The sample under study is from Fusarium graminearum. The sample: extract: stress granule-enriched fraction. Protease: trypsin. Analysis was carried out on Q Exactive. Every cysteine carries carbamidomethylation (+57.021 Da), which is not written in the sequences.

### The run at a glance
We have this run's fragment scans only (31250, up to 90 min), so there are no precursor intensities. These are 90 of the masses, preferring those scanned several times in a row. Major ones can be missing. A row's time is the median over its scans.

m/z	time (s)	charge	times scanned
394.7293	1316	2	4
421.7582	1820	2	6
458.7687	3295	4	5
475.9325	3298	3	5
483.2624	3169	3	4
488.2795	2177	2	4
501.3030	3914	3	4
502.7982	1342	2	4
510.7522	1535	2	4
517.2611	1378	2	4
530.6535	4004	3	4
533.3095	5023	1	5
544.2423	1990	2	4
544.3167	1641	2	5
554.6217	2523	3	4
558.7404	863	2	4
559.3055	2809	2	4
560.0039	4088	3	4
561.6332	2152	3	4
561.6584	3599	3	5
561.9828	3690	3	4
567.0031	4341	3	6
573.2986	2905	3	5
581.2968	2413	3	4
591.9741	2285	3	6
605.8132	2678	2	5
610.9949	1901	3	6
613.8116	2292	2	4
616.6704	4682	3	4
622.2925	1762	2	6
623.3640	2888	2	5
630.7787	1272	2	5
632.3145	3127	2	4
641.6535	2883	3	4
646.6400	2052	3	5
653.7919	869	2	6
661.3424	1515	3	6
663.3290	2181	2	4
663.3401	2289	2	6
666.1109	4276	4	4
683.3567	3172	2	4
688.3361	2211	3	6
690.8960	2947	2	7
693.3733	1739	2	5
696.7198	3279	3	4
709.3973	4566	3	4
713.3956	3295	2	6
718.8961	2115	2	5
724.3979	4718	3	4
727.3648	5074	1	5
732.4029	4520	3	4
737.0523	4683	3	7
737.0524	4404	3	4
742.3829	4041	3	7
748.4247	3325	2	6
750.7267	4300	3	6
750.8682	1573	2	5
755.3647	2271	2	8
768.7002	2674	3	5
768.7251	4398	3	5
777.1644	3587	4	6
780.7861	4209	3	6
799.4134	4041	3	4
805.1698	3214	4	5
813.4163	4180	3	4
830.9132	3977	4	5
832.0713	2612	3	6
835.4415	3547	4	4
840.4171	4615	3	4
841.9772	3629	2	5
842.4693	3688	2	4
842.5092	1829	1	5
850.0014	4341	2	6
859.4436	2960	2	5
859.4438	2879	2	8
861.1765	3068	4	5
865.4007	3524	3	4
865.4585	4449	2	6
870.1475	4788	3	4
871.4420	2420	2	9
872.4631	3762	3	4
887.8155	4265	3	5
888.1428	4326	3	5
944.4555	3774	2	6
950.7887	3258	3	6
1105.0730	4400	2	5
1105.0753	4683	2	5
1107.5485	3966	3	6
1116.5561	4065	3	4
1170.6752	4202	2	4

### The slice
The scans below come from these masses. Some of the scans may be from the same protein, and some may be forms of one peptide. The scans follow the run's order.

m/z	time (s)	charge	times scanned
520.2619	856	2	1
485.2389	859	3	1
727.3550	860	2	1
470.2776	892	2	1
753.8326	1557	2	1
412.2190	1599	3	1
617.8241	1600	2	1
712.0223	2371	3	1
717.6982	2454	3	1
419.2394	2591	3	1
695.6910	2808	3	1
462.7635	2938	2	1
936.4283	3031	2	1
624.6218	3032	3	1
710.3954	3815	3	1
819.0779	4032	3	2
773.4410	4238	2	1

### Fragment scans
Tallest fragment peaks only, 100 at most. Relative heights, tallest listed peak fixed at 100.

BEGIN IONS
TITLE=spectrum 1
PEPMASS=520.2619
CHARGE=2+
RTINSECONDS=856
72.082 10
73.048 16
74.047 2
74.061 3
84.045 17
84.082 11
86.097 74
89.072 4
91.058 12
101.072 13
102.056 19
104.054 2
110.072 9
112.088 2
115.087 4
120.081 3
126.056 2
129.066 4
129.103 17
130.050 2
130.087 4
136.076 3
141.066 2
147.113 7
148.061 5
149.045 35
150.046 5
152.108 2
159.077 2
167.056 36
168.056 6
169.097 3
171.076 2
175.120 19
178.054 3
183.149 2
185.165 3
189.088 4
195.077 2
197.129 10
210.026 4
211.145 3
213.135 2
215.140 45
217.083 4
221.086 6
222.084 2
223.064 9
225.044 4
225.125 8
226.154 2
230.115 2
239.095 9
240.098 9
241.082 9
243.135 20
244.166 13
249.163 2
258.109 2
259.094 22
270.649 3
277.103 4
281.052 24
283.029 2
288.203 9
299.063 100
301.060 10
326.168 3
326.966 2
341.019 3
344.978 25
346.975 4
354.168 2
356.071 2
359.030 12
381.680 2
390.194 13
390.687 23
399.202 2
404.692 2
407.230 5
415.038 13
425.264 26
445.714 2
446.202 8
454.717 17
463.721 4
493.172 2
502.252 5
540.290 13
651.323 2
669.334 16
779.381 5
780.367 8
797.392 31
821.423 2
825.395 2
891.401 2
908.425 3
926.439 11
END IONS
Sequence: LEQEDHLR [confident, 99%]
Protein: KAP NTPase domain-containing protein (FUG_LOCUS511582, A0A2H3FCZ3, Gibberella zeae)
Peak assignments: E-H2O immonium (84.05) | L/I immonium (86.10) | Q immonium (101.07) | E immonium (102.06) | H immonium (110.07) | R-NH3 immonium (112.09) | y1 (175.12) | a2 (215.14) | b2-H2O (225.13) | b2 (243.14) | y4^2 (270.65) | y2 (288.20) | y5-H2O^2 (326.17) | b3-NH3 (354.17) | y6-H2O^2 (390.19) | y6-NH3^2 (390.69) | y6^2 (399.20) | y3 (425.26) | y7-H2O^2 (454.72) | y7^2 (463.72) | y4 (540.29) | y5-H2O (651.32) | y5 (669.33) | y6-H2O (779.38) | y6-NH3 (780.37) | y6 (797.39) | y7-H2O (908.43) | y7 (926.44)

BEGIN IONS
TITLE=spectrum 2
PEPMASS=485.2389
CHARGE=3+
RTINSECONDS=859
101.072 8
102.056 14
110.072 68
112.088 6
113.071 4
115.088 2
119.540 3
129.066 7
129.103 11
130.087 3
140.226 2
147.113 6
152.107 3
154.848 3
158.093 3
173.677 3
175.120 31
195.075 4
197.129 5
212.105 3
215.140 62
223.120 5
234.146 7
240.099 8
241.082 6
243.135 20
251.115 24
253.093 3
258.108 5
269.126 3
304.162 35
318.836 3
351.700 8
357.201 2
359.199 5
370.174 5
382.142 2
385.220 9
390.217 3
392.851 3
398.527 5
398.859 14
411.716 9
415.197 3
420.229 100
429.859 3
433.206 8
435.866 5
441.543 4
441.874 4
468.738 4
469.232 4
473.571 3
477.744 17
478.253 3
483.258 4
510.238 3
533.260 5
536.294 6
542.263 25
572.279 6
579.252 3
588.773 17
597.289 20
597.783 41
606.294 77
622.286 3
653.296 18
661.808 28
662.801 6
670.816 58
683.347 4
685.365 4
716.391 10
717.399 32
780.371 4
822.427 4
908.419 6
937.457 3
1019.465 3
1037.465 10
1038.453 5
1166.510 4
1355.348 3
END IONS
Compared with scan 1, the neutral mass is about 414.19 Da heavier. Recurring here: that scan's b2 and y1. Shifted by that mass, divided by the ion's charge: scan 1's y4^2 to 477.74 (y7^2 here), y6^2 to 606.29 (y9^2 here), y7^2 to 670.82 (y10^2 here).
Sequence: LEQEDHLREER [confident, 99%]
Protein: KAP NTPase domain-containing protein (FUG_LOCUS511582, A0A2H3FCZ3, Gibberella zeae)
Peak assignments: Q immonium (101.07) | E immonium (102.06) | H immonium (110.07) | R-NH3 immonium (112.09) | y1-NH3 (158.09) | y1 (175.12) | a2 (215.14) | int(EQ-H2O) (240.10) | b2 (243.14) | int(DH) (253.09) | int(EQ) (258.11) | y2 (304.16) | y5^2 (351.70) | y6-NH3^2 (411.72) | y3-H2O (415.20) | y6^2 (420.23) | y3 (433.21) | y7-H2O^2 (468.74) | y7-NH3^2 (469.23) | y7^2 (477.74) | y8-H2O^2 (533.26) | int(HLRE) (536.29) | y8^2 (542.26) | y4-NH3 (572.28) | y9-H2O^2 (597.29) | y9-NH3^2 (597.78) | y9^2 (606.29) | y10-H2O^2 (661.81) | y10^2 (670.82) | y5-NH3 (685.37) | y6-NH3 (822.43) | y7-NH3 (937.46)

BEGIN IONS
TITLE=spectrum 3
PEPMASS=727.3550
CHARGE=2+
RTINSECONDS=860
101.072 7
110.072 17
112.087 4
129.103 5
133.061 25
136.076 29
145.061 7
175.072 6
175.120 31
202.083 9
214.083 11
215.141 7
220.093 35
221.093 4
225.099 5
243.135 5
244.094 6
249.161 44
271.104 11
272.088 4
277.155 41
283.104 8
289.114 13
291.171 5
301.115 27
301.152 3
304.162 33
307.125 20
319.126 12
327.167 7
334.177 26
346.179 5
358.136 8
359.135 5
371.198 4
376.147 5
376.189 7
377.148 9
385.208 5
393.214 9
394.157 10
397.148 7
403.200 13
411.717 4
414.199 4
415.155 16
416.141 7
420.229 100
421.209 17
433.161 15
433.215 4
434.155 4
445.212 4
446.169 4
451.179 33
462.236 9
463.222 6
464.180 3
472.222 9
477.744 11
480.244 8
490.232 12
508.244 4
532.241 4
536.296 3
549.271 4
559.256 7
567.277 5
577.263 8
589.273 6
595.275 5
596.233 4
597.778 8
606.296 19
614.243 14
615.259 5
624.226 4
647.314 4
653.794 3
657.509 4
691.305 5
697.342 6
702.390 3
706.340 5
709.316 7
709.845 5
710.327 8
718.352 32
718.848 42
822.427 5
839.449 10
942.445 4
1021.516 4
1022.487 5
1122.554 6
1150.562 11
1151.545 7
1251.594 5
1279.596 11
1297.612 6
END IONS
Same neutral mass as scan 2, in a different charge state and at about the same time. Recurring here: that scan's b2, y1, y2, y6^2, y7^2 and y9^2.
Sequence: LEQEDHLREER [confident, 99%]
Protein: KAP NTPase domain-containing protein (FUG_LOCUS511582, A0A2H3FCZ3, Gibberella zeae)
Peak assignments: Q immonium (101.07) | H immonium (110.07) | R-NH3 immonium (112.09) | y1 (175.12) | a2 (215.14) | b2 (243.14) | y2 (304.16) | b3 (371.20) | y6-NH3^2 (411.72) | y6^2 (420.23) | y7^2 (477.74) | int(HLRE) (536.30) | y9-NH3^2 (597.78) | y9^2 (606.30) | b5 (615.26) | y5 (702.39) | p-H2O^2 (718.35) | p-NH3^2 (718.85) | y6-NH3 (822.43) | y6 (839.45) | b8 (1021.52) | a9 (1122.55) | b9 (1150.56) | a10 (1251.59) | b10 (1279.60)

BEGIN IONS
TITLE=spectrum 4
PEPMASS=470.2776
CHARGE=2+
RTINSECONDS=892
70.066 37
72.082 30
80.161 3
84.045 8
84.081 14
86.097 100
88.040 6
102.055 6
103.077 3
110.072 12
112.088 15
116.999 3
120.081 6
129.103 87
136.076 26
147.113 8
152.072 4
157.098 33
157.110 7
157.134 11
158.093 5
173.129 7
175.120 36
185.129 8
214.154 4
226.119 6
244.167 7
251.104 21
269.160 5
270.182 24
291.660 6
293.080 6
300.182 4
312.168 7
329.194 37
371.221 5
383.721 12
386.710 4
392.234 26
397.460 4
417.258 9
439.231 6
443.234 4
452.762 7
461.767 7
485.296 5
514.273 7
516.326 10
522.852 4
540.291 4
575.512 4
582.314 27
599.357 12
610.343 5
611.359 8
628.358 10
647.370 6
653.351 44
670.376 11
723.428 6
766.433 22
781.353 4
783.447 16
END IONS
Sequence: GVLANRPGR [confident, 99%]
Protein: KAP NTPase domain-containing protein (FUG_LOCUS511582, A0A2H3FCZ3, Gibberella zeae)
Peak assignments: P immonium (70.07) | V immonium (72.08) | L/I immonium (86.10) | R-NH3 immonium (112.09) | a2 (129.10) | b2 (157.10) | y1-H2O (157.11) | int(LA-CO) (157.13) | y1-NH3 (158.09) | y1 (175.12) | int(LA) (185.13) | b3 (270.18) | y5-NH3^2 (291.66) | y3-NH3 (312.17) | y3 (329.19) | y7-NH3^2 (383.72) | y7^2 (392.23) | p-NH3^2 (461.77) | y4 (485.30) | y5-NH3 (582.31) | b6 (611.36) | y6-NH3 (653.35) | y6 (670.38) | y7-NH3 (766.43)

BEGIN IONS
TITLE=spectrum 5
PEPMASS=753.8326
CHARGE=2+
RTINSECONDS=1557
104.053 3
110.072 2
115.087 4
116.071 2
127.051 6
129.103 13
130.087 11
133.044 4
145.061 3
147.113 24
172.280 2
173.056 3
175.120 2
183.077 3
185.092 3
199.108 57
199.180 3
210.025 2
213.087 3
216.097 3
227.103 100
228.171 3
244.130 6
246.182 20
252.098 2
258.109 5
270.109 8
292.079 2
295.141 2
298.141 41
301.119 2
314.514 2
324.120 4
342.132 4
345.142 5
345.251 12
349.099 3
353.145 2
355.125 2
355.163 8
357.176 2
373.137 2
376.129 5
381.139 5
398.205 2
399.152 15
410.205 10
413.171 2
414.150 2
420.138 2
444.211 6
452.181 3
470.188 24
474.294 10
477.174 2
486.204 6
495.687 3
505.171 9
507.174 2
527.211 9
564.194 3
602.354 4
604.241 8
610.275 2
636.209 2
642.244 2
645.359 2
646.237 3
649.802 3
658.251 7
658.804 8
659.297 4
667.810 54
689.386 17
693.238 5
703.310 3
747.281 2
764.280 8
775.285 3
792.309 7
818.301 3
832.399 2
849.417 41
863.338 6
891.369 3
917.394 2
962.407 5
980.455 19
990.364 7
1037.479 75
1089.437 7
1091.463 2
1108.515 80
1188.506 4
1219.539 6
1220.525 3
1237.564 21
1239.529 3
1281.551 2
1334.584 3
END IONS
Sequence: GDPEAGMCSQEVVK [confident, 99%]
Protein: KAP NTPase domain-containing protein (FUG_LOCUS511582, A0A2H3FCZ3, Gibberella zeae)
Peak assignments: M immonium (104.05) | y1-H2O (129.10) | y1-NH3 (130.09) | C(cam) immonium (133.04) | a2 (145.06) | y1 (147.11) | b2 (173.06) | int(DP-CO) (185.09) | int(PE-CO) (199.11) | int(DP) (213.09) | int(SQ) (216.10) | int(PE) (227.10) | y2-H2O (228.17) | y2 (246.18) | b3-H2O (252.10) | int(QE) (258.11) | b3 (270.11) | int(MC) (292.08) | int(PEA) (298.14) | int(DPE-H2O) (324.12) | int(DPE) (342.13) | int(SQE) (345.14) | y3 (345.25) | int(GMC) (349.10) | int(PEAG) (355.16) | int(QEV) (357.18) | int(CSQ) (376.13) | b4-H2O (381.14) | b4 (399.15) | int(DPEA) (413.17) | int(AGMC) (420.14) | int(SQEV) (444.21) | b5-H2O (452.18) | b5 (470.19) | y4 (474.29) | int(PEAGM) (486.20) | int(CSQE) (505.17) | int(MCSQ) (507.17) | b6 (527.21) | y5 (602.35) | y11-H2O^2 (610.28) | int(PEAGMC) (646.24) | b7 (658.25) | y12-H2O^2 (658.80) | y12-NH3^2 (659.30) | y12^2 (667.81) | y6 (689.39) | y7 (849.42) | y8 (980.46) | y9 (1037.48) | y10 (1108.52) | y11-H2O (1219.54) | y11-NH3 (1220.53) | y11 (1237.56)

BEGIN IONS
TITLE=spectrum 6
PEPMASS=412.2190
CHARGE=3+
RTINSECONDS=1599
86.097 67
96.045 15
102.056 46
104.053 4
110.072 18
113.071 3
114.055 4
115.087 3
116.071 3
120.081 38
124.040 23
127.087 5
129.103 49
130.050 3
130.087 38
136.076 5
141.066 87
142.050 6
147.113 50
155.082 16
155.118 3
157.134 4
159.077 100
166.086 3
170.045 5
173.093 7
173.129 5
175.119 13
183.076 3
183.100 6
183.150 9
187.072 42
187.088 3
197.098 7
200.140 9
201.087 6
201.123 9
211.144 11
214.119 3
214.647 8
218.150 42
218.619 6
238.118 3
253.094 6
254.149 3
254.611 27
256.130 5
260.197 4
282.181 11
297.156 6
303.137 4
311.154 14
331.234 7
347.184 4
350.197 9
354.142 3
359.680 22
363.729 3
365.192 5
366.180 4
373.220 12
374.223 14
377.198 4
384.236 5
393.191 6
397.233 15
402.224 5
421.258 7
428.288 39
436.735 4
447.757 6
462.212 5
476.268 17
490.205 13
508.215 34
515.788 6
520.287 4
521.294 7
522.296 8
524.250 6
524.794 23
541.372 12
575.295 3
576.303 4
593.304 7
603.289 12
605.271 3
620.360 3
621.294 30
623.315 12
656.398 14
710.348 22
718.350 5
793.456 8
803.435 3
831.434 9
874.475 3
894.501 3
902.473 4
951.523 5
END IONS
Sequence: GEPGTHDLPLAK [confident, 99%]
Protein: KAP NTPase domain-containing protein (FUG_LOCUS511582, A0A2H3FCZ3, Gibberella zeae)
Peak assignments: L/I immonium (86.10) | E immonium (102.06) | H immonium (110.07) | int(PG-CO) (127.09) | y1-H2O (129.10) | y1-NH3 (130.09) | y1 (147.11) | int(PG) (155.08) | a2 (159.08) | int(LP-CO) (183.15) | b2 (187.07) | y2-H2O (200.14) | y2-NH3 (201.12) | int(LP) (211.14) | y4^2 (214.65) | y2 (218.15) | int(HD) (253.09) | a3 (256.13) | int(PLA) (282.18) | y3 (331.23) | y10^3 (350.20) | int(THD) (354.14) | int(HDL) (366.18) | int(PGTH) (393.19) | y7^2 (397.23) | y4 (428.29) | y8^2 (447.76) | y9^2 (476.27) | int(PGTHD) (508.22) | y10-H2O^2 (515.79) | y10^2 (524.79) | y5 (541.37) | y6 (656.40) | y7 (793.46) | y8 (894.50) | y9 (951.52)

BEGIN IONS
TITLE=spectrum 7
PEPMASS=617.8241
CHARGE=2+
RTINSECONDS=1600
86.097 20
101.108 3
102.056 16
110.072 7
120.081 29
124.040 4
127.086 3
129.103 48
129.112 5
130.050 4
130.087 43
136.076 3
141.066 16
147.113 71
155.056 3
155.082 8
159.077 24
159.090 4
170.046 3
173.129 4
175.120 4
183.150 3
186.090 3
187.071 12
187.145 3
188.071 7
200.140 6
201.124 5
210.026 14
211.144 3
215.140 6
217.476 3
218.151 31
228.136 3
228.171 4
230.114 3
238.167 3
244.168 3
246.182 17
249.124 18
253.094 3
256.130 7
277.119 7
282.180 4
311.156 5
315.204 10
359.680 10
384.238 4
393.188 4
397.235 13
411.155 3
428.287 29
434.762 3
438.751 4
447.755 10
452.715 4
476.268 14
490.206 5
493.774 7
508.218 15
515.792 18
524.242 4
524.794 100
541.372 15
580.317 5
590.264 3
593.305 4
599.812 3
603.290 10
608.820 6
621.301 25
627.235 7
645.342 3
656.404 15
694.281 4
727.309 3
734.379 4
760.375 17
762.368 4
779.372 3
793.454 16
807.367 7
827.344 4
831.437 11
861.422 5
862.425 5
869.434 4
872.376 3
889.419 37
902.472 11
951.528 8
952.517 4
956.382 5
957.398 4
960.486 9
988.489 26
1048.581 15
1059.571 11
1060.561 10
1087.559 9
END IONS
The same neutral mass as scan 6, in a different charge state and at about the same time. Shared peaks include that scan's y5, y6, y7, y7^2, y8^2, y9, y9^2 and y10^2.
Sequence: GEPGTHDLPLAK [confident, 99%]
Protein: KAP NTPase domain-containing protein (FUG_LOCUS511582, A0A2H3FCZ3, Gibberella zeae)
Peak assignments: L/I immonium (86.10) | K immonium (101.11) | E immonium (102.06) | H immonium (110.07) | int(PG-CO) (127.09) | y1-H2O (129.10) | y1-NH3 (130.09) | y1 (147.11) | int(PG) (155.08) | a2 (159.08) | int(LP-CO) (183.15) | b2 (187.07) | y2-H2O (200.14) | y2-NH3 (201.12) | int(LP) (211.14) | y2 (218.15) | int(HD) (253.09) | a3 (256.13) | int(PLA) (282.18) | int(PGTH) (393.19) | y7^2 (397.24) | y4 (428.29) | y8-H2O^2 (438.75) | y8^2 (447.76) | b9^2 (452.72) | y9^2 (476.27) | int(PGTHD) (508.22) | y10-H2O^2 (515.79) | y10^2 (524.79) | y5 (541.37) | y11-H2O^2 (580.32) | p-H2O^2 (608.82) | int(PGTHDL) (621.30) | y6 (656.40) | b7 (694.28) | a8 (779.37) | y7 (793.45) | b8 (807.37) | y9 (951.53) | y10 (1048.58)

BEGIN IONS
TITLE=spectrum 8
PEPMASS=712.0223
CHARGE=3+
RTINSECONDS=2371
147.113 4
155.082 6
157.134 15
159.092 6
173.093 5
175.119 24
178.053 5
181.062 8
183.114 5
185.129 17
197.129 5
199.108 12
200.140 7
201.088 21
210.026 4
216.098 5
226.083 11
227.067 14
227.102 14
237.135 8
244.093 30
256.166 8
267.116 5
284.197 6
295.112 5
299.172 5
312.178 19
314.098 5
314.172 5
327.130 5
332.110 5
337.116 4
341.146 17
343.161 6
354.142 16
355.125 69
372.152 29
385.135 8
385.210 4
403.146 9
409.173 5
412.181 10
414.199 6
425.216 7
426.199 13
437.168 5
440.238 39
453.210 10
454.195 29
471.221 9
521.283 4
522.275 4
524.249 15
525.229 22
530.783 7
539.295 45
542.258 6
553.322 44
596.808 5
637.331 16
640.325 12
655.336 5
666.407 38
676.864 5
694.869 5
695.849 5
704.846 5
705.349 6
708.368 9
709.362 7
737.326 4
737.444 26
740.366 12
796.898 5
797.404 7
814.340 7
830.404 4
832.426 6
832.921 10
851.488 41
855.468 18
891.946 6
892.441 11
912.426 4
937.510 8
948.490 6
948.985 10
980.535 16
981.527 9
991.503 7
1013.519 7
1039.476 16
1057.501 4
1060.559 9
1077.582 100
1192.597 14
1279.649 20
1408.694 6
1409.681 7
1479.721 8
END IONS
Sequence: QDQVALAESDPENALIQHR [confident, 99%]
Protein: KAP NTPase domain-containing protein (FUG_LOCUS511582, A0A2H3FCZ3, Gibberella zeae)
Peak assignments: int(AL-CO) (157.13) | int(AE-CO) (173.09) | y1 (175.12) | int(AL) (185.13) | int(PE-CO) (199.11) | int(AE) (201.09) | a2 (216.10) | b2-H2O (226.08) | b2-NH3 (227.07) | int(PE) (227.10) | b2 (244.09) | int(ALA) (256.17) | int(VAL) (284.20) | int(QVA) (299.17) | y2 (312.18) | int(ESD-H2O) (314.10) | int(LAE) (314.17) | int(ESD) (332.11) | int(PEN) (341.15) | int(DQV) (343.16) | b3-H2O (354.14) | b3-NH3 (355.13) | b3 (372.15) | int(ALAE) (385.21) | int(AESD) (403.15) | int(PENA) (412.18) | int(DQVA) (414.20) | y3 (440.24) | b4-H2O (453.21) | b4-NH3 (454.20) | b4 (471.22) | b5-H2O (524.25) | b5-NH3 (525.23) | y9-NH3^2 (530.78) | y9^2 (539.30) | b5 (542.26) | y4 (553.32) | y10^2 (596.81) | b6-H2O (637.33) | y11^2 (640.33) | b6 (655.34) | y5 (666.41) | y12^2 (704.85) | y12^2+i (705.35) | b7-H2O (708.37) | y6 (737.44) | y13^2 (740.37) | y15^2 (832.43) | y15^2+i (832.92) | y7 (851.49) | y8 (980.54) | b10-H2O (1039.48) | y9-NH3 (1060.56) | y9 (1077.58) | y11 (1279.65) | y12 (1408.69) | y13 (1479.72)

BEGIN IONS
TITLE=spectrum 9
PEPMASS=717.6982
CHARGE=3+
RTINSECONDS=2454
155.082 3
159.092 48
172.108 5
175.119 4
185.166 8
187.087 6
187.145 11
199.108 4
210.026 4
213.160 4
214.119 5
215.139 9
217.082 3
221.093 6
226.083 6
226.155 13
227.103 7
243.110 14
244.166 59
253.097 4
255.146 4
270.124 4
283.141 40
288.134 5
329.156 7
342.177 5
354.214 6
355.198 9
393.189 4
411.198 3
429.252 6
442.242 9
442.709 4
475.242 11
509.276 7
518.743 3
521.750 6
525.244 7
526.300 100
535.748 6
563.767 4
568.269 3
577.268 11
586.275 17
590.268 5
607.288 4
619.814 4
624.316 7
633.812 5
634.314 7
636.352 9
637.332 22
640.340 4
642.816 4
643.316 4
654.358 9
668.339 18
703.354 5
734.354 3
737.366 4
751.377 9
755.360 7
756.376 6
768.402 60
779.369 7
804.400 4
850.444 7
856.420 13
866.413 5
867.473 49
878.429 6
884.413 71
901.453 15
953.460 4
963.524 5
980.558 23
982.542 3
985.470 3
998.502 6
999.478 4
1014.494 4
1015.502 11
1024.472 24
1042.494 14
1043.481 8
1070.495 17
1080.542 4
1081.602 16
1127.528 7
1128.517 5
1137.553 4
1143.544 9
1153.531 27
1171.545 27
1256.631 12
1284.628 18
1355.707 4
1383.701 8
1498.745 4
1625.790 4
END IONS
Sequence: GDRLPESEWTLVNQPGQPK [confident, 99%]
Protein: KAP NTPase domain-containing protein (FUG_LOCUS511582, A0A2H3FCZ3, Gibberella zeae)
Peak assignments: int(PG) (155.08) | W immonium (159.09) | int(LV-CO) (185.17) | int(TL-CO) (187.15) | int(PE-CO) (199.11) | int(LV) (213.16) | int(VN) (214.12) | int(TL) (215.14) | int(ES) (217.08) | y2-H2O (226.16) | int(PE) (227.10) | int(NQ) (243.11) | y2 (244.17) | int(WT-H2O) (270.12) | int(QPG) (283.14) | int(WT) (288.13) | b3 (329.16) | int(VNQ) (342.18) | y3-H2O (354.21) | y3-NH3 (355.20) | int(QPGQ) (411.20) | y4 (429.25) | b4 (442.24) | b8^2 (442.71) | y5-NH3 (509.28) | y5 (526.30) | b9^2 (535.75) | b10-H2O^2 (577.27) | b10^2 (586.28) | b11-H2O^2 (633.81) | b11-H2O^2+i (634.31) | y6-NH3 (637.33) | a6 (640.34) | b11^2 (642.82) | b11^2+i (643.32) | y6 (654.36) | b6 (668.34) | b7-H2O (737.37) | y7-NH3 (751.38) | y7 (768.40) | b14-H2O^2 (804.40) | y8-NH3 (850.44) | a8 (856.42) | b8-H2O (866.41) | y8 (867.47) | b8 (884.41) | y9-NH3 (963.52) | y9 (980.56) | a9 (1042.49) | b9 (1070.50) | y10 (1081.60) | a10 (1143.54) | b10-H2O (1153.53) | b10 (1171.55) | a11 (1256.63) | b11 (1284.63) | a12 (1355.71) | b12 (1383.70) | b14 (1625.79)

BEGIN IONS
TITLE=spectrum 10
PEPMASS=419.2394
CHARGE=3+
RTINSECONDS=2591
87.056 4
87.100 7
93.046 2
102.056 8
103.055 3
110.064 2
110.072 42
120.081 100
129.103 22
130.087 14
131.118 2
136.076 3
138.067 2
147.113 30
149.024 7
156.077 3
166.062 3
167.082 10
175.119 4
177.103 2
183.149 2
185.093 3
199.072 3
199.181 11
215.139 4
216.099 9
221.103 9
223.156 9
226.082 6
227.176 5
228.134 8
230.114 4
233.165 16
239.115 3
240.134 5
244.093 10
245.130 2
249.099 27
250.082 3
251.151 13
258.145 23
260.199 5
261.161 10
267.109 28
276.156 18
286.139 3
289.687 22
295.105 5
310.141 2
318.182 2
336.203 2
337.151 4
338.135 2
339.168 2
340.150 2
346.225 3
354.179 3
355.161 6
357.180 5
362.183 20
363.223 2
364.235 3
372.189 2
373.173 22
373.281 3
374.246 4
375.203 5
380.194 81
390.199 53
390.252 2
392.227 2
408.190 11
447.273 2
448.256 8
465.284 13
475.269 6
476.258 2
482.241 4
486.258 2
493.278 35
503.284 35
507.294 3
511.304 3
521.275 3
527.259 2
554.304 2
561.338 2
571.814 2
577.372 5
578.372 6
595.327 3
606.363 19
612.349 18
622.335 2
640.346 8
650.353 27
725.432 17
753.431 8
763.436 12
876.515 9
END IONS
Sequence: LEHLLFINEK [confident, 99%]
Protein: KAP NTPase domain-containing protein (FUG_LOCUS511582, A0A2H3FCZ3, Gibberella zeae)
Peak assignments: N immonium (87.06) | E immonium (102.06) | H immonium (110.07) | F immonium (120.08) | y1-H2O (129.10) | y1-NH3 (130.09) | y1 (147.11) | int(LL-CO) (199.18) | a2 (215.14) | int(NE-CO) (216.10) | int(HL-CO) (223.16) | int(NE-H2O) (226.08) | int(LL) (227.18) | int(IN) (228.13) | int(LF-CO) (233.17) | int(EH-CO) (239.12) | int(NE) (244.09) | int(EH-H2O) (249.10) | int(HL) (251.15) | y2-H2O (258.15) | int(LF) (261.16) | int(EH) (267.11) | y2 (276.16) | int(INE-H2O) (339.17) | int(INE) (357.18) | b3-H2O (362.18) | int(HLL) (364.24) | y3-H2O (372.19) | y3-NH3 (373.17) | int(LLF) (374.25) | int(FIN) (375.20) | b3 (380.19) | y3 (390.20) | a4 (465.28) | b4-H2O (475.27) | y4-NH3 (486.26) | b4 (493.28) | y4 (503.28) | y8^2 (507.29) | int(HLLF) (511.30) | y9^2 (571.81) | b5 (606.36) | y5 (650.35) | a6 (725.43) | b6 (753.43) | y6 (763.44) | y7 (876.52)

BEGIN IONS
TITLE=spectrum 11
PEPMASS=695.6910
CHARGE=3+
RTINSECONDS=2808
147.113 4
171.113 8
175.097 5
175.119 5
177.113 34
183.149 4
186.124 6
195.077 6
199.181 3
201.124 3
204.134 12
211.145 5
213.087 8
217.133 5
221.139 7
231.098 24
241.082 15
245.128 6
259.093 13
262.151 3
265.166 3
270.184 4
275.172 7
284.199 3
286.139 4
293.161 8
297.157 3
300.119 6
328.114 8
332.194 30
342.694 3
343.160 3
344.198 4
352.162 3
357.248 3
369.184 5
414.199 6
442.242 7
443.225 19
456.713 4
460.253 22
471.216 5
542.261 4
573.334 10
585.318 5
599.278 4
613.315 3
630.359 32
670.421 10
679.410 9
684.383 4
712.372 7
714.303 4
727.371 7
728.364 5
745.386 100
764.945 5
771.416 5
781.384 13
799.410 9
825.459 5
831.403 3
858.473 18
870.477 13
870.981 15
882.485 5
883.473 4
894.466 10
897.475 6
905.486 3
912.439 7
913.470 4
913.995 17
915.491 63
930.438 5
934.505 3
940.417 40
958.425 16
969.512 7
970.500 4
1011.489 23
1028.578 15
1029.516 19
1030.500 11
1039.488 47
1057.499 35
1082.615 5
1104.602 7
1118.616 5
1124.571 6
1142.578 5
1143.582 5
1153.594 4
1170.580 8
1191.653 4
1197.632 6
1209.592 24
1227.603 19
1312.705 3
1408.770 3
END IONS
Sequence: EESPDRPFVIGLN(+0.98)GIQGAGK [confident, 99%]
Protein: KAP NTPase domain-containing protein (FUG_LOCUS511582, A0A2H3FCZ3, Gibberella zeae)
Peak assignments: y1 (147.11) | int(IG) (171.11) | y2-H2O (186.12) | y2 (204.13) | int(PD) (213.09) | int(PF-CO) (217.13) | a2 (231.10) | b2-H2O (241.08) | int(PF) (245.13) | b2 (259.09) | y3 (275.17) | int(IGL) (284.20) | int(GLN(+0.98)) (286.14) | int(SPD) (300.12) | b3-H2O (328.11) | y4 (332.19) | int(GLN(+0.98)G) (343.16) | int(PFV) (344.20) | int(N(+0.98)GIQ) (414.20) | y5-NH3 (443.23) | y5 (460.25) | y6 (573.33) | y7 (630.36) | b6 (714.30) | b13^2 (728.36) | y8 (745.39) | y9 (858.47) | y17^2 (870.48) | y17^2+i (870.98) | y18-NH3^2 (905.49) | y18^2 (914.00) | y10 (915.49) | a8 (930.44) | b8-H2O (940.42) | b8 (958.43) | y19-H2O^2 (969.51) | y11 (1028.58) | b9-H2O (1039.49) | b9 (1057.50) | b10 (1170.58) | b11-H2O (1209.59) | b11 (1227.60)

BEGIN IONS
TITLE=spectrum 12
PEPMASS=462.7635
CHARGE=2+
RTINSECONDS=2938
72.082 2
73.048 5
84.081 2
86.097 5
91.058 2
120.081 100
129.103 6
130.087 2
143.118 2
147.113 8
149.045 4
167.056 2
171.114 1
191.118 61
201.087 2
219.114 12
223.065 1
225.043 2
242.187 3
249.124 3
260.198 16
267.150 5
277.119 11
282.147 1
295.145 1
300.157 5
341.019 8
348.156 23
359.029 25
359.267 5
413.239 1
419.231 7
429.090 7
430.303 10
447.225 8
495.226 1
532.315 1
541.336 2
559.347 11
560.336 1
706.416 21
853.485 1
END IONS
Sequence: AFFEAVLK [confident, 99%]
Protein: KAP NTPase domain-containing protein (FUG_LOCUS511582, A0A2H3FCZ3, Gibberella zeae)
Peak assignments: V immonium (72.08) | K-NH3 immonium (84.08) | L/I immonium (86.10) | F immonium (120.08) | y1-H2O (129.10) | y1-NH3 (130.09) | int(AV-CO) (143.12) | y1 (147.11) | int(AV) (171.11) | a2 (191.12) | int(EA) (201.09) | b2 (219.11) | y2-H2O (242.19) | int(FE-CO) (249.12) | y2 (260.20) | int(FF-CO) (267.15) | int(FE) (277.12) | int(EAV-H2O) (282.15) | int(FF) (295.15) | int(EAV) (300.16) | int(FEA) (348.16) | y3 (359.27) | int(EAVL) (413.24) | y4 (430.30) | int(FEAV) (447.23) | b4 (495.23) | y5-H2O (541.34) | y5 (559.35) | y6 (706.42) | y7 (853.49)

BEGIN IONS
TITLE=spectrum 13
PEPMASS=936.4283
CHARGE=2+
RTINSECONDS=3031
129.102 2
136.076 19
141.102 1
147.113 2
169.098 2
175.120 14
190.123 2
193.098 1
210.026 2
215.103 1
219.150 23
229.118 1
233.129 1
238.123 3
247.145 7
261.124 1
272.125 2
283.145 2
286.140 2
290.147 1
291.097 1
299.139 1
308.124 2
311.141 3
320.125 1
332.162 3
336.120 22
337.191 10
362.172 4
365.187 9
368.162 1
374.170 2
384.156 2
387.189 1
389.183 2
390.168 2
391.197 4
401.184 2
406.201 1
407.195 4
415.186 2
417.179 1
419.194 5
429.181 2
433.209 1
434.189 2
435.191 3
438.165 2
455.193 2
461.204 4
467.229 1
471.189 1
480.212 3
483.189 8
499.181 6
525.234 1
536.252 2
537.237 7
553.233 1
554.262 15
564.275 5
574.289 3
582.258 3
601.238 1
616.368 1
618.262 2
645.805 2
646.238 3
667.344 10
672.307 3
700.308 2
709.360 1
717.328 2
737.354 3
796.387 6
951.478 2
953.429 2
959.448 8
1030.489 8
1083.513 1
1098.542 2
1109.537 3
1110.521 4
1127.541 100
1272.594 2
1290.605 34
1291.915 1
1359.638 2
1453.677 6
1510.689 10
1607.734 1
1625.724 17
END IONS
Sequence: FVDGYYPAYELYTDR [confident, 99%]
Protein: KAP NTPase domain-containing protein (FUG_LOCUS511582, A0A2H3FCZ3, Gibberella zeae)
Peak assignments: Y immonium (136.08) | int(PA-CO) (141.10) | int(PA) (169.10) | y1 (175.12) | int(VD) (215.10) | a2 (219.15) | int(YP-CO) (233.13) | b2 (247.15) | int(YP) (261.12) | int(VDG) (272.13) | y2 (290.15) | int(YPA) (332.16) | int(DGY) (336.12) | b3 (362.17) | y3-NH3 (374.17) | int(GYY) (384.16) | y3 (391.20) | b4-H2O (401.18) | int(YEL) (406.20) | b4 (419.19) | int(VDGY) (435.19) | int(PAYE) (461.20) | int(DGYY) (499.18) | y4-H2O (536.25) | y4-NH3 (537.24) | y4 (554.26) | y9^2 (564.28) | int(PAYEL) (574.29) | b5 (582.26) | y10^2 (645.81) | y5 (667.34) | int(PAYELY) (737.35) | y6 (796.39) | y7 (959.45) | y8 (1030.49) | y9-H2O (1109.54) | y9-NH3 (1110.52) | y9 (1127.54) | y10-H2O (1272.59) | y10 (1290.61) | y11 (1453.68) | y12 (1510.69) | y13 (1625.72)
Probably co-isolated: ADVEVTCFGYDGIDAIK, 2+, precursor 936.94. Ions: y1 (147.11) | b3 (286.14) | b4 (415.19) | y6 (616.37) | y9 (951.48) | y12 (1359.64)

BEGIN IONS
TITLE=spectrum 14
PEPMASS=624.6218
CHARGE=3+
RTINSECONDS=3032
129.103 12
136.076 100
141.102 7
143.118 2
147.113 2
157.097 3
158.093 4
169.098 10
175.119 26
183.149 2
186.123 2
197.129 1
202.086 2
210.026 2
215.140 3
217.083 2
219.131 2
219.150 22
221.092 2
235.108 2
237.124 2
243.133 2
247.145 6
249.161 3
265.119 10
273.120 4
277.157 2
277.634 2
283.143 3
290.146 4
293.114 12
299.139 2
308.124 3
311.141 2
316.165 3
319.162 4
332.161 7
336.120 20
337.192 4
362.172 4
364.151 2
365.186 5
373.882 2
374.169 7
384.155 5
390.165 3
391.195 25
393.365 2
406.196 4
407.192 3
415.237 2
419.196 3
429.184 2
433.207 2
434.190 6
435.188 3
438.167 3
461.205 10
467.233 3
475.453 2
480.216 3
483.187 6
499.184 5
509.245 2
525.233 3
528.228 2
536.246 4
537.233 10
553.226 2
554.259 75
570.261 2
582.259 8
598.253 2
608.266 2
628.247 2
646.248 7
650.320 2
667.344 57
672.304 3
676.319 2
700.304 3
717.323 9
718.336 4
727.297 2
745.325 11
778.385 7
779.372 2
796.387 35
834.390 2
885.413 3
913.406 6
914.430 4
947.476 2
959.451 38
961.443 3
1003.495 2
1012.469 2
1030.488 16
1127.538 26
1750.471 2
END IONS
Same neutral mass as scan 13, in a different charge state and at about the same time. The peaks in common include that scan's y2, y3, y4, y5, y6, y7, y8 and y9.
Sequence: FVDGYYPAYELYTDR [confident, 99%]
Protein: KAP NTPase domain-containing protein (FUG_LOCUS511582, A0A2H3FCZ3, Gibberella zeae)
Peak assignments: Y immonium (136.08) | int(PA-CO) (141.10) | y1-NH3 (158.09) | int(PA) (169.10) | y1 (175.12) | int(EL-CO) (215.14) | int(TD) (217.08) | a2 (219.15) | int(GY) (221.09) | int(AY) (235.11) | int(YT-CO) (237.12) | int(EL) (243.13) | b2 (247.15) | int(LY-CO) (249.16) | int(YT) (265.12) | y2-NH3 (273.12) | int(LY) (277.16) | y4^2 (277.63) | y2 (290.15) | int(YE) (293.11) | int(YPA) (332.16) | int(DGY) (336.12) | b3 (362.17) | int(AYE) (364.15) | y3-NH3 (374.17) | int(GYY) (384.16) | y3 (391.20) | int(YEL) (406.20) | b4 (419.20) | int(VDGY) (435.19) | int(PAYE) (461.21) | int(DGYY) (499.18) | y4-H2O (536.25) | y4-NH3 (537.23) | y4 (554.26) | b5 (582.26) | y5-NH3 (650.32) | y5 (667.34) | a6 (717.32) | y11-H2O^2 (718.34) | b6 (745.33) | y6 (796.39) | a8 (885.41) | b8 (913.41) | y7 (959.45) | y8-H2O (1012.47) | y8 (1030.49) | y9 (1127.54)

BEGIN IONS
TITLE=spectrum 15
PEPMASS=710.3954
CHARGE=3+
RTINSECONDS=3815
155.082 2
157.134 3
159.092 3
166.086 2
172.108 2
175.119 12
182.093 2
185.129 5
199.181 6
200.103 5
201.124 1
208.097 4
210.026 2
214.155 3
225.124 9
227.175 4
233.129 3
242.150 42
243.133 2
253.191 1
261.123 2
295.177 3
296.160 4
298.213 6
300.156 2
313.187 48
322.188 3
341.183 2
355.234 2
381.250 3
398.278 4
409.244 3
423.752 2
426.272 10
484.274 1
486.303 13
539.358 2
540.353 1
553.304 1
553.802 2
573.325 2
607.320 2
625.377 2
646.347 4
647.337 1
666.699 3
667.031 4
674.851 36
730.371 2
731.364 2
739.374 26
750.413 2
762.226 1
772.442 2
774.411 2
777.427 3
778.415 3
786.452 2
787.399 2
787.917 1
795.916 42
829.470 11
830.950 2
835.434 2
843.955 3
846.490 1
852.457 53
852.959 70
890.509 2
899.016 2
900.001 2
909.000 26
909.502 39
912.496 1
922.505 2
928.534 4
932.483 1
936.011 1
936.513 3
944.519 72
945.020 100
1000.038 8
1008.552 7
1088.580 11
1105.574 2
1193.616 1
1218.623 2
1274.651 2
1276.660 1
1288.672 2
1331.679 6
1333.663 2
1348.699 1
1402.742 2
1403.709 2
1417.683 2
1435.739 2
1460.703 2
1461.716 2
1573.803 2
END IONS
Sequence: IQAIILEGWCVGFRPLTR [confident, 99%]
Protein: KAP NTPase domain-containing protein (FUG_LOCUS511582, A0A2H3FCZ3, Gibberella zeae)
Peak assignments: int(AI-CO) (157.13) | W immonium (159.09) | int(QA-CO) (172.11) | y1 (175.12) | int(AI) (185.13) | int(II-CO) (199.18) | int(QA) (200.10) | a2 (214.16) | b2-NH3 (225.12) | int(II) (227.18) | b2 (242.15) | int(LE) (243.13) | b3-H2O (295.18) | b3-NH3 (296.16) | int(AII) (298.21) | int(LEG) (300.16) | b3 (313.19) | a4 (398.28) | b4-NH3 (409.24) | y7^2 (423.75) | b4 (426.27) | y4 (486.30) | b5 (539.36) | y9^2 (553.30) | y5-NH3 (625.38) | y10^2 (646.35) | y11^2 (674.85) | y12-H2O^2 (730.37) | y12^2 (739.37) | y6-NH3 (772.44) | y13-NH3^2 (787.40) | y13^2 (795.92) | y7-NH3 (829.47) | y7 (846.49) | y14^2 (852.46) | y14^2+i (852.96) | y15-H2O^2 (900.00) | y15^2 (909.00) | y15^2+i (909.50) | y8-NH3 (928.53) | y16-NH3^2 (936.01) | y16^2 (944.52) | y16^2+i (945.02) | y17-NH3^2 (1000.04) | y17^2 (1008.55) | y10-NH3 (1274.65) | y11-NH3 (1331.68) | y11 (1348.70) | y12-NH3 (1460.70) | y12-NH3+i (1461.72) | y13-NH3 (1573.80)

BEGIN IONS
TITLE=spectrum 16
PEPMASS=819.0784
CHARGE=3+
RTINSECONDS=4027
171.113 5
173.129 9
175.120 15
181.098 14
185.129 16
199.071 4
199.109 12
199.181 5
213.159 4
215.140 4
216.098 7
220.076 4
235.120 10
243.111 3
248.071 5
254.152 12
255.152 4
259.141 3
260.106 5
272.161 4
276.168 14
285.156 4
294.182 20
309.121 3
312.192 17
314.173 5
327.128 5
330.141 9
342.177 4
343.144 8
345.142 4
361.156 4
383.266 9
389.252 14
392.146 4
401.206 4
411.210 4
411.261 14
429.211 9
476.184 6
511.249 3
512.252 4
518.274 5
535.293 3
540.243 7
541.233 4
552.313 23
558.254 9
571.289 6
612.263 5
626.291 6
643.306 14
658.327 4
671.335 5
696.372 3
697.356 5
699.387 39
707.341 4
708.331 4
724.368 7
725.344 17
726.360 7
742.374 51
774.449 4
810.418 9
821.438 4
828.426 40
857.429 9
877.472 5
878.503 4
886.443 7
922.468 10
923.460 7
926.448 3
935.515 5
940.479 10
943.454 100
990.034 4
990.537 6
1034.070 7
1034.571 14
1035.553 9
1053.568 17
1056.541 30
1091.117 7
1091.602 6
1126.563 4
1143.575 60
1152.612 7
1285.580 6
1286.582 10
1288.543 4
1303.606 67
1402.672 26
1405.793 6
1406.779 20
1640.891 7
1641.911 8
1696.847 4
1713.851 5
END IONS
Sequence: ALESQNVPTLVCSIDEFYLTR [confident, 99%]
Protein: KAP NTPase domain-containing protein (FUG_LOCUS511582, A0A2H3FCZ3, Gibberella zeae)
Peak assignments: int(PT-CO) (171.11) | y1 (175.12) | int(PT-H2O) (181.10) | b2 (185.13) | int(PT) (199.11) | int(LV) (213.16) | int(TL) (215.14) | int(SQ) (216.10) | int(CS-CO) (220.08) | int(QN) (243.11) | int(CS) (248.07) | y2-NH3 (259.14) | int(VC) (260.11) | y2 (276.17) | int(PTL-H2O) (294.18) | int(PTL) (312.19) | b3 (314.17) | int(SQN) (330.14) | int(QNV) (342.18) | int(CSI-H2O) (343.14) | int(ESQ) (345.14) | int(CSI) (361.16) | y3 (389.25) | int(DEF) (392.15) | b4 (401.21) | int(VPTL) (411.26) | int(SQNV) (429.21) | int(CSID) (476.18) | b5-H2O (511.25) | y4-NH3 (535.29) | y4 (552.31) | b6 (643.31) | int(PTLVCS) (658.33) | y5 (699.39) | b7-H2O (724.37) | b7-NH3 (725.34) | b7 (742.37) | y6-H2O (810.42) | y6 (828.43) | y14^2 (857.43) | b9-H2O (922.47) | b9-NH3 (923.46) | b9 (940.48) | y7 (943.45) | b10-H2O (1035.55) | b10 (1053.57) | y8 (1056.54) | y9-NH3 (1126.56) | y9 (1143.58) | y10-H2O (1285.58) | y10-NH3 (1286.58) | y10 (1303.61) | y11 (1402.67) | y14-NH3 (1696.85) | y14 (1713.85)

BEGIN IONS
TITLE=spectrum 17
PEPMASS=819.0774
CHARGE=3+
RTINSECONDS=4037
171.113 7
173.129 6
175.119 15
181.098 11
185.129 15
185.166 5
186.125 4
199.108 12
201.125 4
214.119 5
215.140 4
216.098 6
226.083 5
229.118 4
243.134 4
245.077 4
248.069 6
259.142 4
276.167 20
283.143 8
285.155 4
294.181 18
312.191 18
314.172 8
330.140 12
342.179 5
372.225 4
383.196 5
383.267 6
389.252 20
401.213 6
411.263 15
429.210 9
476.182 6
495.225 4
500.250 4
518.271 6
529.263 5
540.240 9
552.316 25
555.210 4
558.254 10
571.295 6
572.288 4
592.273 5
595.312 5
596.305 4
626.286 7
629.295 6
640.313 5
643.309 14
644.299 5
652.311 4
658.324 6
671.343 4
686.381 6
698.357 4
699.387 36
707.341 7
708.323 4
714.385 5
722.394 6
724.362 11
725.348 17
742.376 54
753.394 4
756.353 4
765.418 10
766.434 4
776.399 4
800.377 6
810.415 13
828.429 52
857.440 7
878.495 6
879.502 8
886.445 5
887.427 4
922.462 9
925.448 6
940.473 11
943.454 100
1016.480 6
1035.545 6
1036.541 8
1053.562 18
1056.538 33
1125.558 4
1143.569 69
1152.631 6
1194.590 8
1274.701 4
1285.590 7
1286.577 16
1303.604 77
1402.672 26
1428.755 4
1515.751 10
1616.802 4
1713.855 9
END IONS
Same precursor as scan 16 and at about the same time. Shared peaks include that scan's y5, y6, y7, y8, y9, y10, y11 and y14.
Sequence: ALESQNVPTLVCSIDEFYLTR [confident, 99%]
Protein: KAP NTPase domain-containing protein (FUG_LOCUS511582, A0A2H3FCZ3, Gibberella zeae)
Peak assignments: int(PT-CO) (171.11) | int(SI-CO) (173.13) | y1 (175.12) | int(PT-H2O) (181.10) | b2 (185.13) | y3-H2O^2 (186.13) | int(PT) (199.11) | int(SI) (201.13) | int(NV) (214.12) | int(TL) (215.14) | int(SQ) (216.10) | int(ID) (229.12) | int(LE) (243.13) | int(DE) (245.08) | int(CS) (248.07) | y2-NH3 (259.14) | y2 (276.17) | int(PTL-H2O) (294.18) | int(PTL) (312.19) | b3 (314.17) | int(SQN) (330.14) | int(QNV) (342.18) | y3-NH3 (372.23) | b4-H2O (383.20) | y3 (389.25) | int(VPTL) (411.26) | int(SQNV) (429.21) | int(CSID) (476.18) | b5 (529.26) | y4 (552.32) | int(DEFY) (555.21) | int(PTLVC) (571.30) | y9^2 (572.29) | b6-NH3 (626.29) | b6 (643.31) | y10^2 (652.31) | int(PTLVCS) (658.32) | y5 (699.39) | a7 (714.39) | b7-H2O (724.36) | b7-NH3 (725.35) | b7 (742.38) | y6-H2O (810.42) | y6 (828.43) | b9-H2O (922.46) | y7-H2O (925.45) | b9 (940.47) | y7 (943.45) | b10-H2O (1035.55) | b10-NH3 (1036.54) | b10 (1053.56) | y8 (1056.54) | y9-H2O (1125.56) | y9 (1143.57) | b11 (1152.63) | y10-H2O (1285.59) | y10-NH3 (1286.58) | y10 (1303.60) | y11 (1402.67) | y12 (1515.75) | y13 (1616.80) | y14 (1713.86)

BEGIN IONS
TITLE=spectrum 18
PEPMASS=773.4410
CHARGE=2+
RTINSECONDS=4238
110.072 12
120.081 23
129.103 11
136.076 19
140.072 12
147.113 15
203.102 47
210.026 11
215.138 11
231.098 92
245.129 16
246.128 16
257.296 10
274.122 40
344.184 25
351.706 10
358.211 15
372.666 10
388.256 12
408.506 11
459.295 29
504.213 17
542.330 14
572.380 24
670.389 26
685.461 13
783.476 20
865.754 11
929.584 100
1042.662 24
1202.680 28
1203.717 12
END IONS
Sequence: TEICLPFILAQLK [confident, 99%]
Protein: KAP NTPase domain-containing protein (FUG_LOCUS511582, A0A2H3FCZ3, Gibberella zeae)
Peak assignments: F immonium (120.08) | y1-H2O (129.10) | y1 (147.11) | a2 (203.10) | b2 (231.10) | int(PF) (245.13) | int(IC-CO) (246.13) | int(IC) (274.12) | b3 (344.18) | int(LPF) (358.21) | y3 (388.26) | y4 (459.30) | b4 (504.21) | y5 (572.38) | int(PFILAQ) (670.39) | y6 (685.46) | y8 (929.58) | y9 (1042.66) | y10 (1202.68)

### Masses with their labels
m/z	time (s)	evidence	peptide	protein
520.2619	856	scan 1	LEQEDHLR	KAP NTPase domain-containing protein (A0A2H3FCZ3)
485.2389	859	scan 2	LEQEDHLREER	KAP NTPase domain-containing protein (A0A2H3FCZ3)
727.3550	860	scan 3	LEQEDHLREER	KAP NTPase domain-containing protein (A0A2H3FCZ3)
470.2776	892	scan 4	GVLANRPGR	KAP NTPase domain-containing protein (A0A2H3FCZ3)
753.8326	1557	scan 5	GDPEAGMCSQEVVK	KAP NTPase domain-containing protein (A0A2H3FCZ3)
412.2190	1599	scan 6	GEPGTHDLPLAK	KAP NTPase domain-containing protein (A0A2H3FCZ3)
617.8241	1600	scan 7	GEPGTHDLPLAK	KAP NTPase domain-containing protein (A0A2H3FCZ3)
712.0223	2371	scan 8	QDQVALAESDPENALIQHR	KAP NTPase domain-containing protein (A0A2H3FCZ3)
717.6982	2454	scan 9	GDRLPESEWTLVNQPGQPK	KAP NTPase domain-containing protein (A0A2H3FCZ3)
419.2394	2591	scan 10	LEHLLFINEK	KAP NTPase domain-containing protein (A0A2H3FCZ3)
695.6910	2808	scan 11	EESPDRPFVIGLN(+0.98)GIQGAGK	KAP NTPase domain-containing protein (A0A2H3FCZ3)
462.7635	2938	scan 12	AFFEAVLK	KAP NTPase domain-containing protein (A0A2H3FCZ3)
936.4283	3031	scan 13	FVDGYYPAYELYTDR	KAP NTPase domain-containing protein (A0A2H3FCZ3)
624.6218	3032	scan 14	FVDGYYPAYELYTDR	KAP NTPase domain-containing protein (A0A2H3FCZ3)
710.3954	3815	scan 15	IQAIILEGWCVGFRPLTR	KAP NTPase domain-containing protein (A0A2H3FCZ3)
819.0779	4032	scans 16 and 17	ALESQNVPTLVCSIDEFYLTR	KAP NTPase domain-containing protein (A0A2H3FCZ3)
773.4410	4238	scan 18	TEICLPFILAQLK	KAP NTPase domain-containing protein (A0A2H3FCZ3)

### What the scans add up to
- Scans 1, 2, 3, 4, 5, 6, 7, 8, 9, 10, 11, 12, 13, 14, 15, 16, 17 and 18: 14 peptides of KAP NTPase domain-containing protein (FUG_LOCUS511582, A0A2H3FCZ3, Gibberella zeae). These scans cover residues 10-22, 26-45, 55-114, 132-168, 187-196, 226-265 and 269-277 of its 295 residues.